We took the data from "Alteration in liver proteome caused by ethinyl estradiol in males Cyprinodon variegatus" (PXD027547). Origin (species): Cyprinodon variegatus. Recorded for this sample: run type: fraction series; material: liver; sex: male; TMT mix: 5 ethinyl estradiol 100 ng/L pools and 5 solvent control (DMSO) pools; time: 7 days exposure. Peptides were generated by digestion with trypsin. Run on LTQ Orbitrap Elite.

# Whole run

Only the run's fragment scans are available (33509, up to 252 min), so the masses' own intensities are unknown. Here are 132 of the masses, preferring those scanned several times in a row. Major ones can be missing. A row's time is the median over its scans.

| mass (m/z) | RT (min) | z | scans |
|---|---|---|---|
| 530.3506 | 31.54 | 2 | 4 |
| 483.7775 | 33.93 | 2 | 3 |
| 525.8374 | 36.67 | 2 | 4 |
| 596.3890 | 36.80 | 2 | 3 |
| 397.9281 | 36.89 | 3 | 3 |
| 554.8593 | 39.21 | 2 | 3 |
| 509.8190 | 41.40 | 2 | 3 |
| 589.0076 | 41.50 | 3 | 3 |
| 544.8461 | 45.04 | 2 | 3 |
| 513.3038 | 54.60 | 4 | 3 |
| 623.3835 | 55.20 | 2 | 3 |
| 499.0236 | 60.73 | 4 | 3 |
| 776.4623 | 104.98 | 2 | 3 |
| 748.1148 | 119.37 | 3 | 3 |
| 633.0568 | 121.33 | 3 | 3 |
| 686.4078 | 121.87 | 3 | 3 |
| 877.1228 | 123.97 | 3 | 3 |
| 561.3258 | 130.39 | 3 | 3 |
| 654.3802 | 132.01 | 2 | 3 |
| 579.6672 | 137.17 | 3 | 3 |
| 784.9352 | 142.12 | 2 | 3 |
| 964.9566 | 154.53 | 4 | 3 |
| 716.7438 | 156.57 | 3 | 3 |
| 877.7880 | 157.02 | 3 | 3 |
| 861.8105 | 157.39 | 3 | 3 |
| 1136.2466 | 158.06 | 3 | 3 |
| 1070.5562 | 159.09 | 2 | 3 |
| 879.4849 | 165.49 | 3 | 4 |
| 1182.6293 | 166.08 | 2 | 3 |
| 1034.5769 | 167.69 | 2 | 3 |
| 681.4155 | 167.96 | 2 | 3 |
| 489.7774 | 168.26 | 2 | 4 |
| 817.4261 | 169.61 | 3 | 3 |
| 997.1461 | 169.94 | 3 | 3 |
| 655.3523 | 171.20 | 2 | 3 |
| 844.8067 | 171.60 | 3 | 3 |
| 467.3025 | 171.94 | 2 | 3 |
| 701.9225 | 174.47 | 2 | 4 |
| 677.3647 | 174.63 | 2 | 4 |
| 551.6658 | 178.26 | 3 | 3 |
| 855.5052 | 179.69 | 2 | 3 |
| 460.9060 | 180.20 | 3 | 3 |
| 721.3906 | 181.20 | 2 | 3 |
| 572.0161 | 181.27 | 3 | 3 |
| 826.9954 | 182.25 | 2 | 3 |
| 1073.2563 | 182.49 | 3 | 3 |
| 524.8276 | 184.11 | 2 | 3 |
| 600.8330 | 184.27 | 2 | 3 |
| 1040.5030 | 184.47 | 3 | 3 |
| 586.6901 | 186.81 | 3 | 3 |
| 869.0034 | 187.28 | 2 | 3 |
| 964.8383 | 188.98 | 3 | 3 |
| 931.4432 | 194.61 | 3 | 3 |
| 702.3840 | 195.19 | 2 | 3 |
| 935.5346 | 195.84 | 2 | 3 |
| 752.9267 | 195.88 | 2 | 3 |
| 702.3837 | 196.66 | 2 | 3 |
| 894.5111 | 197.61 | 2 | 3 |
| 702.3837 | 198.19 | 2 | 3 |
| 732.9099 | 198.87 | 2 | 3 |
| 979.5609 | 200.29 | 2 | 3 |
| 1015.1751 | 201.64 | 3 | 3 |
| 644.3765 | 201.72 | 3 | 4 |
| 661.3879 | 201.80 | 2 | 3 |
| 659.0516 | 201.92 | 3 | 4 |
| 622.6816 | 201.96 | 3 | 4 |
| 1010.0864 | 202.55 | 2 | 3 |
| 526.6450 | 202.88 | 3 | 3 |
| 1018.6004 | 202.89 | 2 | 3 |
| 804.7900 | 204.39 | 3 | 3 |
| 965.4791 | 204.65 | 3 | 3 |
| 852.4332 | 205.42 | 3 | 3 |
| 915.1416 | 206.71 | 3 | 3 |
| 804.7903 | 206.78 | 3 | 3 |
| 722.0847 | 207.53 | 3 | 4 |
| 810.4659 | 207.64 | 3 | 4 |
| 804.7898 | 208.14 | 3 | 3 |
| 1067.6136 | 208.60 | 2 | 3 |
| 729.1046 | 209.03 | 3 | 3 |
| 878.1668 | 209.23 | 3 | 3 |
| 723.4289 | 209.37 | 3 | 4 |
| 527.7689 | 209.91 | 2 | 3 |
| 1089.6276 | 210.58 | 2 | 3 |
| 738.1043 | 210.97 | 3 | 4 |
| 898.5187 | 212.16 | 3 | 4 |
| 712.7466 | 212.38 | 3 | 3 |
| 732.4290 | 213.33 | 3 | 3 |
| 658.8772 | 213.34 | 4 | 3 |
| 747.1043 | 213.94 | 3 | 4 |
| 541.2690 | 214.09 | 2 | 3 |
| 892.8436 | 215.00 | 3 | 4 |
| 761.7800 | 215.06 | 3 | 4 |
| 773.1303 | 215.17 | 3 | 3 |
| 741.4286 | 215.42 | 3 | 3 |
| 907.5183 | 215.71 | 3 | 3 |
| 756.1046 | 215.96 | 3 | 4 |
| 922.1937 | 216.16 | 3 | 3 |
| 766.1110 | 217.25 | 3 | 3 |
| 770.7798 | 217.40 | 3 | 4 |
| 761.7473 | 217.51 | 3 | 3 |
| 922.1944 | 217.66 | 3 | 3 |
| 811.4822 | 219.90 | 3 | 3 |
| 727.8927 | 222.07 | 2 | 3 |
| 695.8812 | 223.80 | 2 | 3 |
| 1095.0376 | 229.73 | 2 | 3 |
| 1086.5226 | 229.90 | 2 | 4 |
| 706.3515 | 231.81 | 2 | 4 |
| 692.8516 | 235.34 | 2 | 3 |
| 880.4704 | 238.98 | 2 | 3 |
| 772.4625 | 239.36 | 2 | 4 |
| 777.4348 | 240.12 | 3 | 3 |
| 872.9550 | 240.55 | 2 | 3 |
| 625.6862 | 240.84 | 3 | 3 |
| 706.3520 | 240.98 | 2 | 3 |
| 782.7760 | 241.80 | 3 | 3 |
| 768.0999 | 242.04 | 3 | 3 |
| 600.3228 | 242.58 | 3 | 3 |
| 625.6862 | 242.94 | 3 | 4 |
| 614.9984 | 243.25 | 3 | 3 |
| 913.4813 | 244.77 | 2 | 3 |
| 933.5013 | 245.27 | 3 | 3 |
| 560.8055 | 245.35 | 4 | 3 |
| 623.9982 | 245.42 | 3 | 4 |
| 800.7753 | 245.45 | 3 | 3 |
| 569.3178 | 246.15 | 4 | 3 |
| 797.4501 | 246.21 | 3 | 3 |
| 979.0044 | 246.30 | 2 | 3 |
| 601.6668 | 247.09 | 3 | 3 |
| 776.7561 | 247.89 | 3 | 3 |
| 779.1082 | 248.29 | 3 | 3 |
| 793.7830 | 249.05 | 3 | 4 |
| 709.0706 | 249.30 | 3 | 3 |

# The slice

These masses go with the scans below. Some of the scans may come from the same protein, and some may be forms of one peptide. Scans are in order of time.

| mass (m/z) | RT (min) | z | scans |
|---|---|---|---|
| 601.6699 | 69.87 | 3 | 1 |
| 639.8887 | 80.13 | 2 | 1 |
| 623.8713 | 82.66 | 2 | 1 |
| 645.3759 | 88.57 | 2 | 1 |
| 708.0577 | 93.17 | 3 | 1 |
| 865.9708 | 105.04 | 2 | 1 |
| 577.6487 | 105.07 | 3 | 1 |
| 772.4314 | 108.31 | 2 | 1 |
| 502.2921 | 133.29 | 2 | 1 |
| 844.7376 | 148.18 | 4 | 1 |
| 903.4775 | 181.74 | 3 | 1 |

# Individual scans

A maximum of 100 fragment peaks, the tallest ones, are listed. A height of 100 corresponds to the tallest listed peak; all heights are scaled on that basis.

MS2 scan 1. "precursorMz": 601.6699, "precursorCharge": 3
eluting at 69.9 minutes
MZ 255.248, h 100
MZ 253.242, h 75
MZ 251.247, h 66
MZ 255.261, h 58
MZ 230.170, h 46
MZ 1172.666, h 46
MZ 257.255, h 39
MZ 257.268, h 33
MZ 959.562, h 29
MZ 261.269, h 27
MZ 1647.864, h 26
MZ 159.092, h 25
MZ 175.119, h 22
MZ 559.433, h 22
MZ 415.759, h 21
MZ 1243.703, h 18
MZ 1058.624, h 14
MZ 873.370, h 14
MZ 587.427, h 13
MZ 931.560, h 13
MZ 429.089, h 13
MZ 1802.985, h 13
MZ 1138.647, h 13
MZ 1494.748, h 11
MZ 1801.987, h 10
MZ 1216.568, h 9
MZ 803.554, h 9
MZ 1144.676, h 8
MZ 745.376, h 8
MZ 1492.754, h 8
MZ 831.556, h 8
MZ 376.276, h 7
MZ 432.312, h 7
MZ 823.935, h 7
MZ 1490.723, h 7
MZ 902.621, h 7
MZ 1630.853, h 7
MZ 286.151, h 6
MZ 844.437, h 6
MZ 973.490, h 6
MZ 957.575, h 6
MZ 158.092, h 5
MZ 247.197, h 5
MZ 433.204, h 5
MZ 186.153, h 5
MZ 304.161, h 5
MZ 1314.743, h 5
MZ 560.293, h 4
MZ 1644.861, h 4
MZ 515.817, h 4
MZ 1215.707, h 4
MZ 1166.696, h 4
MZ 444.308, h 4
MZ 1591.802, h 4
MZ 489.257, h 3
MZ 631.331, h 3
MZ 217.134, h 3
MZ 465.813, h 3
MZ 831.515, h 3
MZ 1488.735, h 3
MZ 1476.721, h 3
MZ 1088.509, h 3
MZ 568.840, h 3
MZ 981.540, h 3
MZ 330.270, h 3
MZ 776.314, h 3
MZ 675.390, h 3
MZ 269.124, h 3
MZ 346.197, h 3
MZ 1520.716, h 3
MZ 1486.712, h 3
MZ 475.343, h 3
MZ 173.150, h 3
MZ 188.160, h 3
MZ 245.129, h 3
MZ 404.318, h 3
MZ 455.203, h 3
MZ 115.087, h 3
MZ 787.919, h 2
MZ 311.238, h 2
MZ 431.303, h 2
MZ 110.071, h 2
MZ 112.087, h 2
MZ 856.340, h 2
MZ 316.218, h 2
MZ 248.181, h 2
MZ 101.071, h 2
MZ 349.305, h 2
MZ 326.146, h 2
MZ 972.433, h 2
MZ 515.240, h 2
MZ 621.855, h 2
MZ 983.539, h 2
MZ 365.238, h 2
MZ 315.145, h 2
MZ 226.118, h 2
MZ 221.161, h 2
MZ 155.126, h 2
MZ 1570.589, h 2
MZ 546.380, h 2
Match: [TMT6plex]-K[TMT6plex]PFVPNNDEER - 0.90
Source protein: SURF1-like protein (A0A3Q2GL36)
Peak identities: 112.087 = imm. R-NH3 | 158.092 = y1-NH3+ | 175.119 = y1+ | 230.170 = whole tag | 286.151 = y2-H2O+ | 304.161 = y2+ | 433.204 = y3+ | 465.813 = b4++ | 559.433 = a1+ | 587.427 = b1+ | 776.314 = y6+ | 803.554 = a3+ | 831.556 = b3+ | 856.340 = y7-NH3+ | 873.370 = y7+ | 972.433 = y8+ | 1216.568 = y10+ | 1802.985 = precursor+

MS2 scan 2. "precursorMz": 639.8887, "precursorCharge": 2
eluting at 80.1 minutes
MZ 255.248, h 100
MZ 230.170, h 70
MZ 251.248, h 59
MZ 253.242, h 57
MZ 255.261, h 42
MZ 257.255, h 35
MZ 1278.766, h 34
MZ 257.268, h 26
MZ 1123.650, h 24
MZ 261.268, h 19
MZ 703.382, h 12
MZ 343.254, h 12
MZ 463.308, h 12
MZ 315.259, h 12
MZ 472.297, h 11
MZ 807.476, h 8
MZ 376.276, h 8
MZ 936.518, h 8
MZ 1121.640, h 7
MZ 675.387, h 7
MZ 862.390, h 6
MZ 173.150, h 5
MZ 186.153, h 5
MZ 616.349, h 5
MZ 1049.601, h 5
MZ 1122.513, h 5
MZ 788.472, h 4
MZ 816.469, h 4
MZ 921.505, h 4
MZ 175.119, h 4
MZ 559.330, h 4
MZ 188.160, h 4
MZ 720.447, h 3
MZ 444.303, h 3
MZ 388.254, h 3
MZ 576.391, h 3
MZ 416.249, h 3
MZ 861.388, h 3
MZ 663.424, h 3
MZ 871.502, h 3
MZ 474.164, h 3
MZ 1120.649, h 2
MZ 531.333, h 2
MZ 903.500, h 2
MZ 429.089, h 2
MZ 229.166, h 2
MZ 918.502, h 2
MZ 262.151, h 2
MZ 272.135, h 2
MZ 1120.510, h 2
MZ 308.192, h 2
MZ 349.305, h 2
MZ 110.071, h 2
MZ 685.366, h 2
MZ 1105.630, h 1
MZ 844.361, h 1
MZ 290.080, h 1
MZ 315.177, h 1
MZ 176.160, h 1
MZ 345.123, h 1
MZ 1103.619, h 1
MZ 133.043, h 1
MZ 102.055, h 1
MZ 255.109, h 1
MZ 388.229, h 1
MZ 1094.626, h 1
Match: [TMT6plex]-LESGSISK[TMT6plex] - 0.99
Source protein: G1 to S phase transition 1 (GSPT1, A0A3Q2C9P2)
Peak identities: 102.055 = imm. E | 230.170 = whole tag | 315.259 = a1+ | 343.254 = b1+ | 376.276 = y1+ | 444.303 = a2+ | 463.308 = y2+ | 472.297 = b2+ | 531.333 = a3+ | 559.330 = b3+ | 576.391 = y3+ | 616.349 = b4+ | 663.424 = y4+ | 675.387 = a5+ | 685.366 = b5-H2O+ | 703.382 = b5+ | 720.447 = y5+ | 788.472 = a6+ | 807.476 = y6+ | 816.469 = b6+ | 903.500 = b7+ | 918.502 = y7-H2O+ | 936.518 = y7+ | 1278.766 = precursor+

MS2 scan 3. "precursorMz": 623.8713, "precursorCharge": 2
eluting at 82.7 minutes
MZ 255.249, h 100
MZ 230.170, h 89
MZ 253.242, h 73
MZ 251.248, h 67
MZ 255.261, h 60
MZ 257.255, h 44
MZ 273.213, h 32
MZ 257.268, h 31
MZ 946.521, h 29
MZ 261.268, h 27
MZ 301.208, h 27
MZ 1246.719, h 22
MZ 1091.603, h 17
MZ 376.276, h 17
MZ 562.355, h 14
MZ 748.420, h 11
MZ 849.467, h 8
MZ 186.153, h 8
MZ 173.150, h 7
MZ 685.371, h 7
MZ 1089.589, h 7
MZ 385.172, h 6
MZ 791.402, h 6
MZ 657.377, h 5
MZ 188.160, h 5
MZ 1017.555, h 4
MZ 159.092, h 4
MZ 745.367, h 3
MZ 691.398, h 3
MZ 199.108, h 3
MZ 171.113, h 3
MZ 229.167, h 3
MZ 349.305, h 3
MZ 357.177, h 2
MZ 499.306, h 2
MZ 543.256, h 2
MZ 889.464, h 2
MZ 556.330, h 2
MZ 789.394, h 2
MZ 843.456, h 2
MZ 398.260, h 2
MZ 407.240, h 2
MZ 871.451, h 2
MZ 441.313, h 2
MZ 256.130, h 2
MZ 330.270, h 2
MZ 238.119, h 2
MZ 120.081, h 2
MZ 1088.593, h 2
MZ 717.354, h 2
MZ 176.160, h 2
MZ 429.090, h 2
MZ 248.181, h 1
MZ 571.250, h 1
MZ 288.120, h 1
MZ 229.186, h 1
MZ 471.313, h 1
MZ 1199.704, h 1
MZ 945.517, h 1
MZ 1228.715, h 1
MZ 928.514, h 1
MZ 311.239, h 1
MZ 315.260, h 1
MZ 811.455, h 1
Match: [TMT6plex]-APTGEWK[TMT6plex] - 0.90
Source protein: Cytochrome c oxidase subunit 4 (A0A3Q2GGP2)
Peak identities: 159.092 = imm. W | 230.170 = whole tag | 238.119 = int PTG-H2O | 256.130 = int PTG | 273.213 = a1+ | 288.120 = int TGE | 301.208 = b1+ | 376.276 = y1+ | 385.172 = int PTGE | 398.260 = b2+ | 471.313 = a3+ | 499.306 = b3+ | 556.330 = b4+ | 562.355 = y2+ | 571.250 = int PTGEW | 657.377 = a5+ | 685.371 = b5+ | 691.398 = y3+ | 748.420 = y4+ | 843.456 = a6+ | 849.467 = y5+ | 871.451 = b6+ | 928.514 = y6-H2O+ | 946.521 = y6+ | 1246.719 = precursor+

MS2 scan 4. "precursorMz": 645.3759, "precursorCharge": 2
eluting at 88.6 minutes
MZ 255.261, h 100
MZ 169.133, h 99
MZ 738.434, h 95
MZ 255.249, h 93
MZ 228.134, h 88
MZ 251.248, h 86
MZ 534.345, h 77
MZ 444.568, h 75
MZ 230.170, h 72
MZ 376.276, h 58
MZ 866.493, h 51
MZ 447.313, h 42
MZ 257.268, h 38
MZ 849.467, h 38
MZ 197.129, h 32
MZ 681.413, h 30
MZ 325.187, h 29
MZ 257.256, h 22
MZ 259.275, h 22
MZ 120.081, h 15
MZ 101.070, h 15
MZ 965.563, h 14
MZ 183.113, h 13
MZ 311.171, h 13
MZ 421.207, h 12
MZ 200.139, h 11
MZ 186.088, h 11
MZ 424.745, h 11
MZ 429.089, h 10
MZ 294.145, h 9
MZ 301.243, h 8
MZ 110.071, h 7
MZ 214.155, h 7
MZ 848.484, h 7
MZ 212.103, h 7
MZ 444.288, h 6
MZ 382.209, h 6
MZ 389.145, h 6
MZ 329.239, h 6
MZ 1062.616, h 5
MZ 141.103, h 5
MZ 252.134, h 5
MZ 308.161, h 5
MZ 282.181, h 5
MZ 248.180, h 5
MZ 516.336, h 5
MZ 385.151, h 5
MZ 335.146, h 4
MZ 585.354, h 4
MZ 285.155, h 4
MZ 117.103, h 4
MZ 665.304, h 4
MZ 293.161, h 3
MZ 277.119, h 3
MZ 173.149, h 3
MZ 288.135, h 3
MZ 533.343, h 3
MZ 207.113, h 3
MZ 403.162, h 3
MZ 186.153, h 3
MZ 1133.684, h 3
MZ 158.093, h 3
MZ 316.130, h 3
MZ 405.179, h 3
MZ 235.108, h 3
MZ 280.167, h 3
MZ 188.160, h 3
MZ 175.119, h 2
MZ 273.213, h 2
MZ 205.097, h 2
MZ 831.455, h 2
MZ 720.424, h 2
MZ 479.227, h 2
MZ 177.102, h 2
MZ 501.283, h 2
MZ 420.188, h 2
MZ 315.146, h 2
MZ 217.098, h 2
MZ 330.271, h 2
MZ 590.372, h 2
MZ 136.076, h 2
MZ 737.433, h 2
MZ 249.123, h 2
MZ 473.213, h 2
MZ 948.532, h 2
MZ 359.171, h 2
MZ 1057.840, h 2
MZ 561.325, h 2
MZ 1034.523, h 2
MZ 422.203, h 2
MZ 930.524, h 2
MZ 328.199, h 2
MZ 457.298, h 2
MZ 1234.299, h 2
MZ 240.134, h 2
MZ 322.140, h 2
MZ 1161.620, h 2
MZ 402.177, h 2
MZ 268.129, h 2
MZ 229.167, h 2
Match: INPVQGFSAK[TMT6plex] - 0.99
Source protein: Cytochrome c oxidase subunit 4 (A0A3Q2GGP2)
Peak identities: 101.070 = imm. Q | 120.081 = imm. F | 200.139 = a2+ | 228.134 = b2+ | 230.170 = whole tag | 285.155 = int VQG | 308.161 = b3-NH3+ | 311.171 = int NPV | 325.187 = b3+ | 376.276 = y1+ | 382.209 = int PVQG | 420.188 = int QGFS | 424.745 = y6-H2O++ | 447.313 = y2+ | 516.336 = y3-H2O+ | 534.345 = y3+ | 681.413 = y4+ | 720.424 = y5-H2O+ | 738.434 = y5+ | 848.484 = y6-H2O+ | 849.467 = y6-NH3+ | 866.493 = y6+ | 948.532 = y7-NH3+ | 965.563 = y7+ | 1062.616 = y8+

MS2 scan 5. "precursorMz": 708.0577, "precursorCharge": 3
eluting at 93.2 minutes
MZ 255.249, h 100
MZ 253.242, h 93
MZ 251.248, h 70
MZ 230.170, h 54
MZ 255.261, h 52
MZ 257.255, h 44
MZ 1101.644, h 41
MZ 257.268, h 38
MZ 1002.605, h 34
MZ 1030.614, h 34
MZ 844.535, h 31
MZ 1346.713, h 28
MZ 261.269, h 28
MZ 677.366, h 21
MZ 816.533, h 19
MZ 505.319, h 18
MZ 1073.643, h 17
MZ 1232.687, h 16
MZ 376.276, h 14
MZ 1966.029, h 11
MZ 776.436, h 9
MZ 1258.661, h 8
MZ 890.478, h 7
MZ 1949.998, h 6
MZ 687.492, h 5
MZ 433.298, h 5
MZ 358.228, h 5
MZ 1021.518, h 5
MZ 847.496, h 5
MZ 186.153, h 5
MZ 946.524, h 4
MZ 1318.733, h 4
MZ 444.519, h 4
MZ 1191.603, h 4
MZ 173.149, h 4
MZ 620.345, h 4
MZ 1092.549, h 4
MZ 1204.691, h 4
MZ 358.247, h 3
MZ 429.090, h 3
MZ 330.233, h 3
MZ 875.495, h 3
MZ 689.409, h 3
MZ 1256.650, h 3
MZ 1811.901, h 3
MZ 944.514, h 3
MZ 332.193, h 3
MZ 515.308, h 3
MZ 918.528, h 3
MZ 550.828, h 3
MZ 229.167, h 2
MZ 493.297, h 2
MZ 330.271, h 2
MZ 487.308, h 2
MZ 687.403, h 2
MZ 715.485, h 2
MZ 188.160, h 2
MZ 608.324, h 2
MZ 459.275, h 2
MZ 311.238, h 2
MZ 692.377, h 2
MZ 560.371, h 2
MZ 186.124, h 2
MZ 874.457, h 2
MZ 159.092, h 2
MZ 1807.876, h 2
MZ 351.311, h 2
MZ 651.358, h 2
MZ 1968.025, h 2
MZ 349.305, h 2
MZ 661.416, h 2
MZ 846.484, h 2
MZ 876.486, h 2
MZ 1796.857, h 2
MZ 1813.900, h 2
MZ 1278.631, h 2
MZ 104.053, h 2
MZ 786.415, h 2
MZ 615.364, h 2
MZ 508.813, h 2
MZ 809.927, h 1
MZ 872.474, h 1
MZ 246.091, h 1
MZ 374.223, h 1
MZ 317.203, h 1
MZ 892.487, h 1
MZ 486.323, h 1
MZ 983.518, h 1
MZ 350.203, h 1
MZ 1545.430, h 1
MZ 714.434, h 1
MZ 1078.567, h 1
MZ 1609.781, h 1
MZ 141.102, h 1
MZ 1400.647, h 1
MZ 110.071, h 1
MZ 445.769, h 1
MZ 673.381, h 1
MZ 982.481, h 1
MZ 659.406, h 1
Match: [TMT6plex]-QK[TMT6plex]EWAMNVGDEK[TMT6plex] - 0.99
Source protein: catechol O-methyltransferase (A0A3Q2G899)
Peak identities: 104.053 = imm. M | 159.092 = imm. W | 230.170 = whole tag | 330.233 = a1+ | 358.228 = b1+ | 358.247 = b2++ | 376.276 = y1+ | 487.308 = y2-H2O+ | 505.319 = y2+ | 620.345 = y3+ | 677.366 = y4+ | 687.492 = a2+ | 715.485 = b2+ | 776.436 = y5+ | 816.533 = a3+ | 844.535 = b3+ | 872.474 = y6-H2O+ | 874.457 = y11-NH3++ | 890.478 = y6+ | 1021.518 = y7+ | 1030.614 = b4+ | 1073.643 = a5+ | 1092.549 = y8+ | 1101.644 = b5+ | 1204.691 = a6+ | 1232.687 = b6+ | 1278.631 = y9+

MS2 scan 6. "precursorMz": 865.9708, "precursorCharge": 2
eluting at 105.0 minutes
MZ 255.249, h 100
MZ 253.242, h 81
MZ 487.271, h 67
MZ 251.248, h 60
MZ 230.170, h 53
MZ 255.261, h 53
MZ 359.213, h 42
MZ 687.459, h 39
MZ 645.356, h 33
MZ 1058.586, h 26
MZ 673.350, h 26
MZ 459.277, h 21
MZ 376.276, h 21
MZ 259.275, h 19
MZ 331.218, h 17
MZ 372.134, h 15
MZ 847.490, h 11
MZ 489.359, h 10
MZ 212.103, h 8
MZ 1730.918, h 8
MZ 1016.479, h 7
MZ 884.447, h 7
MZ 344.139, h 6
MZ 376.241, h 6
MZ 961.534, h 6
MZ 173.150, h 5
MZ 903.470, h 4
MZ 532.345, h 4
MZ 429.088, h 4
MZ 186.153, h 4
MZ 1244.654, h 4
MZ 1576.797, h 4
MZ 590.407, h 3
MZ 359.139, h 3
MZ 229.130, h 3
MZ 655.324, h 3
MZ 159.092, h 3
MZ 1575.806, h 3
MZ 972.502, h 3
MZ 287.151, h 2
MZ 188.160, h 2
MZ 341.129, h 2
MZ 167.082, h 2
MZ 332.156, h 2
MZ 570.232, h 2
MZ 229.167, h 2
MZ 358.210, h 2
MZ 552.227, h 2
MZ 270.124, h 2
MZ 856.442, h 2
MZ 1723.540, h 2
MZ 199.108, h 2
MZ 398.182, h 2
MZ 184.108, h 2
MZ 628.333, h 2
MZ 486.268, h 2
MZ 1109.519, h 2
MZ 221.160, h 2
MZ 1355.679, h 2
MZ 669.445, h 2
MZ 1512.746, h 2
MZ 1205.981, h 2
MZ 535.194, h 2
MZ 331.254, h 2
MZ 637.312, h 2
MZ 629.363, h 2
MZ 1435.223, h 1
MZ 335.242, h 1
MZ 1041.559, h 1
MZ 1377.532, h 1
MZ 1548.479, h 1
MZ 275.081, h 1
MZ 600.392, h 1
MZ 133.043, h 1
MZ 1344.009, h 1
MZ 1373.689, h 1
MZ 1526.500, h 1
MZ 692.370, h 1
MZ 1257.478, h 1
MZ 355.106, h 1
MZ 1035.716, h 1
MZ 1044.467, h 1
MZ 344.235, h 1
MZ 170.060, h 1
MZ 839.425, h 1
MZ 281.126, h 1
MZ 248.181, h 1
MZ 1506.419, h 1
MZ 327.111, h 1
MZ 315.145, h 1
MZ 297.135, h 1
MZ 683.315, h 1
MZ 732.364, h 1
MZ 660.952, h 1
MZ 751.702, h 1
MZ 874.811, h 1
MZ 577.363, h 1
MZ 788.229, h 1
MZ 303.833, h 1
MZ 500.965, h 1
Match: [TMT6plex]-EQWPNC[Carbamidomethyl]PTLK[TMT6plex] - 0.99
Source protein: Cathepsin B (A0A3Q2CT51)
Peak identities: 133.043 = imm. C(cam) | 159.092 = imm. W | 230.170 = whole tag | 331.218 = a1+ | 341.129 = int C[Carbamidomethyl]PT-H2O | 359.139 = int C[Carbamidomethyl]PT | 359.213 = b1+ | 372.134 = int PNC[Carbamidomethyl] | 376.276 = y1+ | 398.182 = int WPN | 459.277 = a2+ | 487.271 = b2+ | 489.359 = y2+ | 570.232 = int PNC[Carbamidomethyl]PT | 590.407 = y3+ | 645.356 = a3+ | 669.445 = y4-H2O+ | 673.350 = b3+ | 683.315 = int PNC[Carbamidomethyl]PTL | 687.459 = y4+ | 847.490 = y5+ | 884.447 = b5+ | 961.534 = y6+ | 1016.479 = a6+ | 1041.559 = y7-NH3+ | 1044.467 = b6+ | 1058.586 = y7+ | 1244.654 = y8+

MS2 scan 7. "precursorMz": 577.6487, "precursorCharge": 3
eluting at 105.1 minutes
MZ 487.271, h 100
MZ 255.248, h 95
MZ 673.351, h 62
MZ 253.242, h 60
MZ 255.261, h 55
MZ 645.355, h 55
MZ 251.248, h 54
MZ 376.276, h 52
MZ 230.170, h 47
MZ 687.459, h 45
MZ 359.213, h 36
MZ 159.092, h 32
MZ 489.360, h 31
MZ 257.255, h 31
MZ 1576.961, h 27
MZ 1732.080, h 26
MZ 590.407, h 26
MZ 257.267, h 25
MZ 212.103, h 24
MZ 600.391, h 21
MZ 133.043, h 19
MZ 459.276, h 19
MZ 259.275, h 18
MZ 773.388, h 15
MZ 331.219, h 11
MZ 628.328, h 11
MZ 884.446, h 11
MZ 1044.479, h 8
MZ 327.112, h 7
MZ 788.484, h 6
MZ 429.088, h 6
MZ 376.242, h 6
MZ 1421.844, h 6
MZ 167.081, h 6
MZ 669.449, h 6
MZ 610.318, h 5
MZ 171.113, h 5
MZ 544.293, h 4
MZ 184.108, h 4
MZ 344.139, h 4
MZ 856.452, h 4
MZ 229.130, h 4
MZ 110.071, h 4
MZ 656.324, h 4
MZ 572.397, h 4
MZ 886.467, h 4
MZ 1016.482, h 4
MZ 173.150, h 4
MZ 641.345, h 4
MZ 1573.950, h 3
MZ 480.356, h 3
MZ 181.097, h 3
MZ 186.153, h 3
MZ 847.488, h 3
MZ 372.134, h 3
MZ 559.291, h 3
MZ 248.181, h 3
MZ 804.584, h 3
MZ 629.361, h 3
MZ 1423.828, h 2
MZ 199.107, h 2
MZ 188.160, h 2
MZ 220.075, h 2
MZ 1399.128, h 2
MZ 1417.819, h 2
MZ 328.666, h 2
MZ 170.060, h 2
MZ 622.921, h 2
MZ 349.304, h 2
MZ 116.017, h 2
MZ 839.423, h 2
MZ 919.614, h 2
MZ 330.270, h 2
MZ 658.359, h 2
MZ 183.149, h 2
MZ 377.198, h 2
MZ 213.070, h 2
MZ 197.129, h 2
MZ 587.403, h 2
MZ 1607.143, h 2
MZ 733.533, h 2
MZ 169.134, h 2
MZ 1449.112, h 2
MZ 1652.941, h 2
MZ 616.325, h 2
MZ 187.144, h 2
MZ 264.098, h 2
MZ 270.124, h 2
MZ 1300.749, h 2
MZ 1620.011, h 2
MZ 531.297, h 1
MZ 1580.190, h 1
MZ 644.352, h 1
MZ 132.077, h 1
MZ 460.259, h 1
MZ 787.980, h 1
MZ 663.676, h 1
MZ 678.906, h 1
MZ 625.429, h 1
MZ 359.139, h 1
The same neutral mass as scan 6, at another charge and at about the same time. Shared peaks include scan 6's b3+, b5+, b6+, y1+, y2+, y3+, y4+ and y5+.
Match: [TMT6plex]-EQWPNC[Carbamidomethyl]PTLK[TMT6plex] - 0.99
Source protein: Cathepsin B (A0A3Q2CT51)
Peak identities: 133.043 = imm. C(cam) | 159.092 = imm. W | 171.113 = int PT-CO | 181.097 = int PT-H2O | 184.108 = int PN-CO | 199.107 = int PT | 212.103 = int PN | 230.170 = whole tag | 331.219 = a1+ | 359.139 = int C[Carbamidomethyl]PT | 359.213 = b1+ | 372.134 = int PNC[Carbamidomethyl] | 376.276 = y1+ | 459.276 = a2+ | 487.271 = b2+ | 489.360 = y2+ | 572.397 = y3-H2O+ | 590.407 = y3+ | 645.355 = a3+ | 656.324 = b3-NH3+ | 669.449 = y4-H2O+ | 673.351 = b3+ | 687.459 = y4+ | 847.488 = y5+ | 856.452 = a5+ | 884.446 = b5+ | 1016.482 = a6+ | 1044.479 = b6+

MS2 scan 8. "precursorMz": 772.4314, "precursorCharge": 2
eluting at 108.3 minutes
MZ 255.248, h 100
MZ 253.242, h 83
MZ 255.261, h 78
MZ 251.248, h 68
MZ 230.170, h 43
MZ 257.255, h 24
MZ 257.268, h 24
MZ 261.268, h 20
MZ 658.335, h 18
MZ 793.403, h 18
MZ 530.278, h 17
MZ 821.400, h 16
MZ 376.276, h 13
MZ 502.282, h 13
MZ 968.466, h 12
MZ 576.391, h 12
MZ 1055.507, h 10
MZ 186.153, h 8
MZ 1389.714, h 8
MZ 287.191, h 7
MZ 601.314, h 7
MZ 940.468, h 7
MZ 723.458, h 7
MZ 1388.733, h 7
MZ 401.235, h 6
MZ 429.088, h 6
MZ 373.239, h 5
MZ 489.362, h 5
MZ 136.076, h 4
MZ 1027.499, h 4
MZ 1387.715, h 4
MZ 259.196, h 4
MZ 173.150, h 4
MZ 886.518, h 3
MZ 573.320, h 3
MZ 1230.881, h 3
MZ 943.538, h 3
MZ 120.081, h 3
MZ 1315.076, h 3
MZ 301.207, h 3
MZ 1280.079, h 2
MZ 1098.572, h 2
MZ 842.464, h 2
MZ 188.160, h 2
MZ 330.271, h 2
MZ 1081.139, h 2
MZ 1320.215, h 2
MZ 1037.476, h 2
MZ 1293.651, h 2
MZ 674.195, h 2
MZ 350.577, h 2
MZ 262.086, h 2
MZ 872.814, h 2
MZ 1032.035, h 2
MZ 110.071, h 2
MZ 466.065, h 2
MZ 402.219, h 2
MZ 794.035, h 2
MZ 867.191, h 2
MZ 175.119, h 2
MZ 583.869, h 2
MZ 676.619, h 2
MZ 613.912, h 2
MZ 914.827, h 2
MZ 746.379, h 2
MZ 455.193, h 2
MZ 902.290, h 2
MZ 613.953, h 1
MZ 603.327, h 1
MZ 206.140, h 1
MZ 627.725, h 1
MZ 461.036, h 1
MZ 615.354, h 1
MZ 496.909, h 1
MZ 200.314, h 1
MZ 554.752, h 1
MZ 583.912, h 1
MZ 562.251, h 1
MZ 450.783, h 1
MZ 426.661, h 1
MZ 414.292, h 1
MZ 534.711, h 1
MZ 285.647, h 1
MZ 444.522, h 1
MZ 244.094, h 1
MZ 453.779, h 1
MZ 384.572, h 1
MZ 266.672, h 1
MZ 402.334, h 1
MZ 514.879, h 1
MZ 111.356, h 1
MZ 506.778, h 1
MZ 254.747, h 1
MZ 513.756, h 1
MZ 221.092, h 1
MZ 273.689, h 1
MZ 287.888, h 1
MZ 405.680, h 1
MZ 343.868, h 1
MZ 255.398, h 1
Match: [TMT6plex]-GNEAGYFSIK[TMT6plex] - 0.99
Source protein: Desmoglein-2-like (A0A3Q2D9Y7)
Peak identities: 120.081 = imm. F | 136.076 = imm. Y | 230.170 = whole tag | 259.196 = a1+ | 287.191 = b1+ | 373.239 = a2+ | 376.276 = y1+ | 401.235 = b2+ | 455.193 = int GYFS | 489.362 = y2+ | 502.282 = a3+ | 530.278 = b3+ | 573.320 = a4+ | 576.391 = y3+ | 601.314 = b4+ | 658.335 = b5+ | 723.458 = y4+ | 793.403 = a6+ | 821.400 = b6+ | 886.518 = y5+ | 940.468 = a7+ | 943.538 = y6+ | 968.466 = b7+ | 1027.499 = a8+ | 1055.507 = b8+

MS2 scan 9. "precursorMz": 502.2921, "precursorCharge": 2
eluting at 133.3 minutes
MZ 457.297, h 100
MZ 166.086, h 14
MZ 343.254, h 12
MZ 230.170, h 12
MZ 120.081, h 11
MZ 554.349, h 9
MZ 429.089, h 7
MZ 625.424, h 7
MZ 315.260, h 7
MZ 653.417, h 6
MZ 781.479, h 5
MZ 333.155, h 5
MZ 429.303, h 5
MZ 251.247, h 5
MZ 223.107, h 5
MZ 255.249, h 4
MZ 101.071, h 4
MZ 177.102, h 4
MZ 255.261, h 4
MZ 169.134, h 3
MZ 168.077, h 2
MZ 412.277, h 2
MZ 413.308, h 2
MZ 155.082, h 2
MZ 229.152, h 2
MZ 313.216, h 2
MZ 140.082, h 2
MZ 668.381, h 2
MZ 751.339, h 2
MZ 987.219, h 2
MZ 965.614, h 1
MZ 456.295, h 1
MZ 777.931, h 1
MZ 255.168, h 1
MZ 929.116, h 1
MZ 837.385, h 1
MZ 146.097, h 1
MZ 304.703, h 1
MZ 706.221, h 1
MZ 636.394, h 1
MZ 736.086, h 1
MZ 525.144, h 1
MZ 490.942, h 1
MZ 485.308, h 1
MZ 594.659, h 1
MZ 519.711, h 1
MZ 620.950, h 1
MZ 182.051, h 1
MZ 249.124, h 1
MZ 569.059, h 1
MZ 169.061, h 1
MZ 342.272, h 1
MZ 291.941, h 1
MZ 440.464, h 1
Match: [TMT6plex]-INPVQGF - 0.99
Source protein: Cytochrome c oxidase subunit 4 (A0A3Q2GGP2)
Peak identities: 101.071 = imm. Q | 120.081 = imm. F | 166.086 = y1+ | 223.107 = y2+ | 230.170 = whole tag | 315.260 = a1+ | 333.155 = y3-H2O+ | 343.254 = b1+ | 429.303 = a2+ | 457.297 = b2+ | 554.349 = b3+ | 625.424 = a4+ | 636.394 = b4-NH3+ | 653.417 = b4+ | 781.479 = b5+

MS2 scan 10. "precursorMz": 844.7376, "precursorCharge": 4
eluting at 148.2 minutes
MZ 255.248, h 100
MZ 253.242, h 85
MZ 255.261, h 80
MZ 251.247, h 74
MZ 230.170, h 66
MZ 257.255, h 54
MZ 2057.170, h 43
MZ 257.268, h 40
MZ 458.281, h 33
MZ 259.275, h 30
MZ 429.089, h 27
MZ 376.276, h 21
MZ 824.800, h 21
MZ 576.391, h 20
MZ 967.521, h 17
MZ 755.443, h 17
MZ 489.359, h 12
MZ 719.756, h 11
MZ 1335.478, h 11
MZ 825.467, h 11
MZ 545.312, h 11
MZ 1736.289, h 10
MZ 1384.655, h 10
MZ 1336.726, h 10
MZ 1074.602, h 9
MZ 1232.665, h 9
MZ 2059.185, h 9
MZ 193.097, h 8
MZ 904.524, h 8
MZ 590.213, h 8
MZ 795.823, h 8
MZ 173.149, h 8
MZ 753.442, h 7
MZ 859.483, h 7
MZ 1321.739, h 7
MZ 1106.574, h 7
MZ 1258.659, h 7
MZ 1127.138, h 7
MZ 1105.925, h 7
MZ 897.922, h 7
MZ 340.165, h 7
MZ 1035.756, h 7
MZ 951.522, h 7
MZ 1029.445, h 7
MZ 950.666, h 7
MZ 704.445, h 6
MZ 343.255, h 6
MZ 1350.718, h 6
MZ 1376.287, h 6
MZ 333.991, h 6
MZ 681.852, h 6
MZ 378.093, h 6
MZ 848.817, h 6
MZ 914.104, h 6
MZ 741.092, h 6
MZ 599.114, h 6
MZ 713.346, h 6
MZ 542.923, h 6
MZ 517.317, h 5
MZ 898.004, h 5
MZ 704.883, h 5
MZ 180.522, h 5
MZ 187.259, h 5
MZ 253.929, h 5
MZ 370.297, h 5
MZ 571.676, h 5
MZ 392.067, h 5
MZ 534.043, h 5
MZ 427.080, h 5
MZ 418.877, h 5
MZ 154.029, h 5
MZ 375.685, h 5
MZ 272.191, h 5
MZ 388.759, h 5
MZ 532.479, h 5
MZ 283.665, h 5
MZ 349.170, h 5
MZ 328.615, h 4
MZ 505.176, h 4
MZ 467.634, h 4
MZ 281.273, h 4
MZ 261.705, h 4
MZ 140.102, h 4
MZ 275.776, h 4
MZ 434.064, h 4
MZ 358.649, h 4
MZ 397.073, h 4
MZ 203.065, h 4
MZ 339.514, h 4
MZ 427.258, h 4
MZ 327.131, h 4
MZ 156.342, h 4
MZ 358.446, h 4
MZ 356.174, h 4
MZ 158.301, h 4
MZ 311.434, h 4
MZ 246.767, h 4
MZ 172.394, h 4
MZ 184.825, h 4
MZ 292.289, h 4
Match: [TMT6plex]-LDSPLPDK[TMT6plex]PYK[TMT6plex]DVLSDAEQSLK[TMT6plex] as its M+1 isotope - 0.99
Source protein: Cytochrome c oxidase subunit 4 (A0A3Q2GGP2)
Peak identities: 230.170 = whole tag | 343.255 = b1+ | 376.276 = y1+ | 458.281 = b2+ | 489.359 = y2+ | 517.317 = a3+ | 545.312 = b3+ | 576.391 = y3+ | 704.445 = y4+ | 755.443 = b5+ | 904.524 = y6+ | 967.521 = b7+ | 1106.574 = y8+ | 2057.170 = b12+

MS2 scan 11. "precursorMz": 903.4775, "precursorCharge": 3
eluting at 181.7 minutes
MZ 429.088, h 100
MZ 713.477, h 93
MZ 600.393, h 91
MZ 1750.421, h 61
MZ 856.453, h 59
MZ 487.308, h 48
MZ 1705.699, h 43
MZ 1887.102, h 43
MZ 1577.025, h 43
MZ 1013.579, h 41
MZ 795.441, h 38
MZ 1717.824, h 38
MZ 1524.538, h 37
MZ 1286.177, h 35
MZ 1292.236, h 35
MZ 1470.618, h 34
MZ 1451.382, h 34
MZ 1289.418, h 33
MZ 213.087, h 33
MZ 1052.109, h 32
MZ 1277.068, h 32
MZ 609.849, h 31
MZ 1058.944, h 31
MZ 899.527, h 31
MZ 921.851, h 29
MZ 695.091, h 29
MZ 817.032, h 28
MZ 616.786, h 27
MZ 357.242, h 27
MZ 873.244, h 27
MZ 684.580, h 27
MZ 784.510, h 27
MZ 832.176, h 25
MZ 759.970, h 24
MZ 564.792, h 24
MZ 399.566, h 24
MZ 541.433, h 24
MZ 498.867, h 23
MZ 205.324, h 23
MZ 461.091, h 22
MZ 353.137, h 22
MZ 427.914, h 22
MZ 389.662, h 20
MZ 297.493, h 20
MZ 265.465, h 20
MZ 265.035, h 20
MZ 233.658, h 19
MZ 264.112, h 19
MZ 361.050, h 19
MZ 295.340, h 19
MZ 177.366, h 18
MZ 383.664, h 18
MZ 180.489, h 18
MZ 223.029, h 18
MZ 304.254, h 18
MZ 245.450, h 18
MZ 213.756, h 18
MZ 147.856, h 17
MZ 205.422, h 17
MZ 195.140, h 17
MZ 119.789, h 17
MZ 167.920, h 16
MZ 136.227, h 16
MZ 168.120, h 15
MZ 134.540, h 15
Match: [TMT6plex]-GSILLADNVIC[Carbamidomethyl]PGTPDYLEYIR - 0.90
Source protein: catechol O-methyltransferase (A0A3Q2G899)
Peak identities: 487.308 = b3+ | 600.393 = b4+ | 713.477 = b5+ | 784.510 = b6+ | 856.453 = y6+ | 899.527 = b7+ | 1013.579 = b8+

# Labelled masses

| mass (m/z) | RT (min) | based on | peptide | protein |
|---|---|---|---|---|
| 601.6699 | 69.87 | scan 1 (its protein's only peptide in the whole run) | [TMT6plex]-K[TMT6plex]PFVPNNDEER | SURF1-like protein (A0A3Q2GL36) (rests on one peptide) |
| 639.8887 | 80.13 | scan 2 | [TMT6plex]-LESGSISK[TMT6plex] | GSPT1 |
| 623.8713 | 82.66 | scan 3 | [TMT6plex]-APTGEWK[TMT6plex] | Cytochrome c oxidase subunit 4 (A0A3Q2GGP2) |
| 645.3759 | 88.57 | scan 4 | INPVQGFSAK[TMT6plex] | Cytochrome c oxidase subunit 4 (A0A3Q2GGP2) |
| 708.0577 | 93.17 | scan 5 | [TMT6plex]-QK[TMT6plex]EWAMNVGDEK[TMT6plex] | catechol O-methyltransferase (A0A3Q2G899) |
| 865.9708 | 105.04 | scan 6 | [TMT6plex]-EQWPNC[Carbamidomethyl]PTLK[TMT6plex] | Cathepsin B (A0A3Q2CT51) |
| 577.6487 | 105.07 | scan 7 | [TMT6plex]-EQWPNC[Carbamidomethyl]PTLK[TMT6plex] | Cathepsin B (A0A3Q2CT51) |
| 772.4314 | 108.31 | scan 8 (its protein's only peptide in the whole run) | [TMT6plex]-GNEAGYFSIK[TMT6plex] | Desmoglein-2-like (A0A3Q2D9Y7) (rests on one peptide) |
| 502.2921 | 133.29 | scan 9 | [TMT6plex]-INPVQGF | Cytochrome c oxidase subunit 4 (A0A3Q2GGP2) |
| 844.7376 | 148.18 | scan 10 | [TMT6plex]-LDSPLPDK[TMT6plex]PYK[TMT6plex]DVLSDAEQSLK[TMT6plex] as its M+1 isotope | Cytochrome c oxidase subunit 4 (A0A3Q2GGP2) |
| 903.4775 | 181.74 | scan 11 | [TMT6plex]-GSILLADNVIC[Carbamidomethyl]PGTPDYLEYIR | catechol O-methyltransferase (A0A3Q2G899) |

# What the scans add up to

- Scans 3, 4, 9 and 10: 4 peptides of Cytochrome c oxidase subunit 4 (A0A3Q2GGP2). These scans cover residues 52-73, 105-111 and 160-169 of its 178 residues.
- Scans 5 and 11: 2 peptides of catechol O-methyltransferase (A0A3Q2G899). These scans cover residues 85-96 and 213-234 of its 264 residues.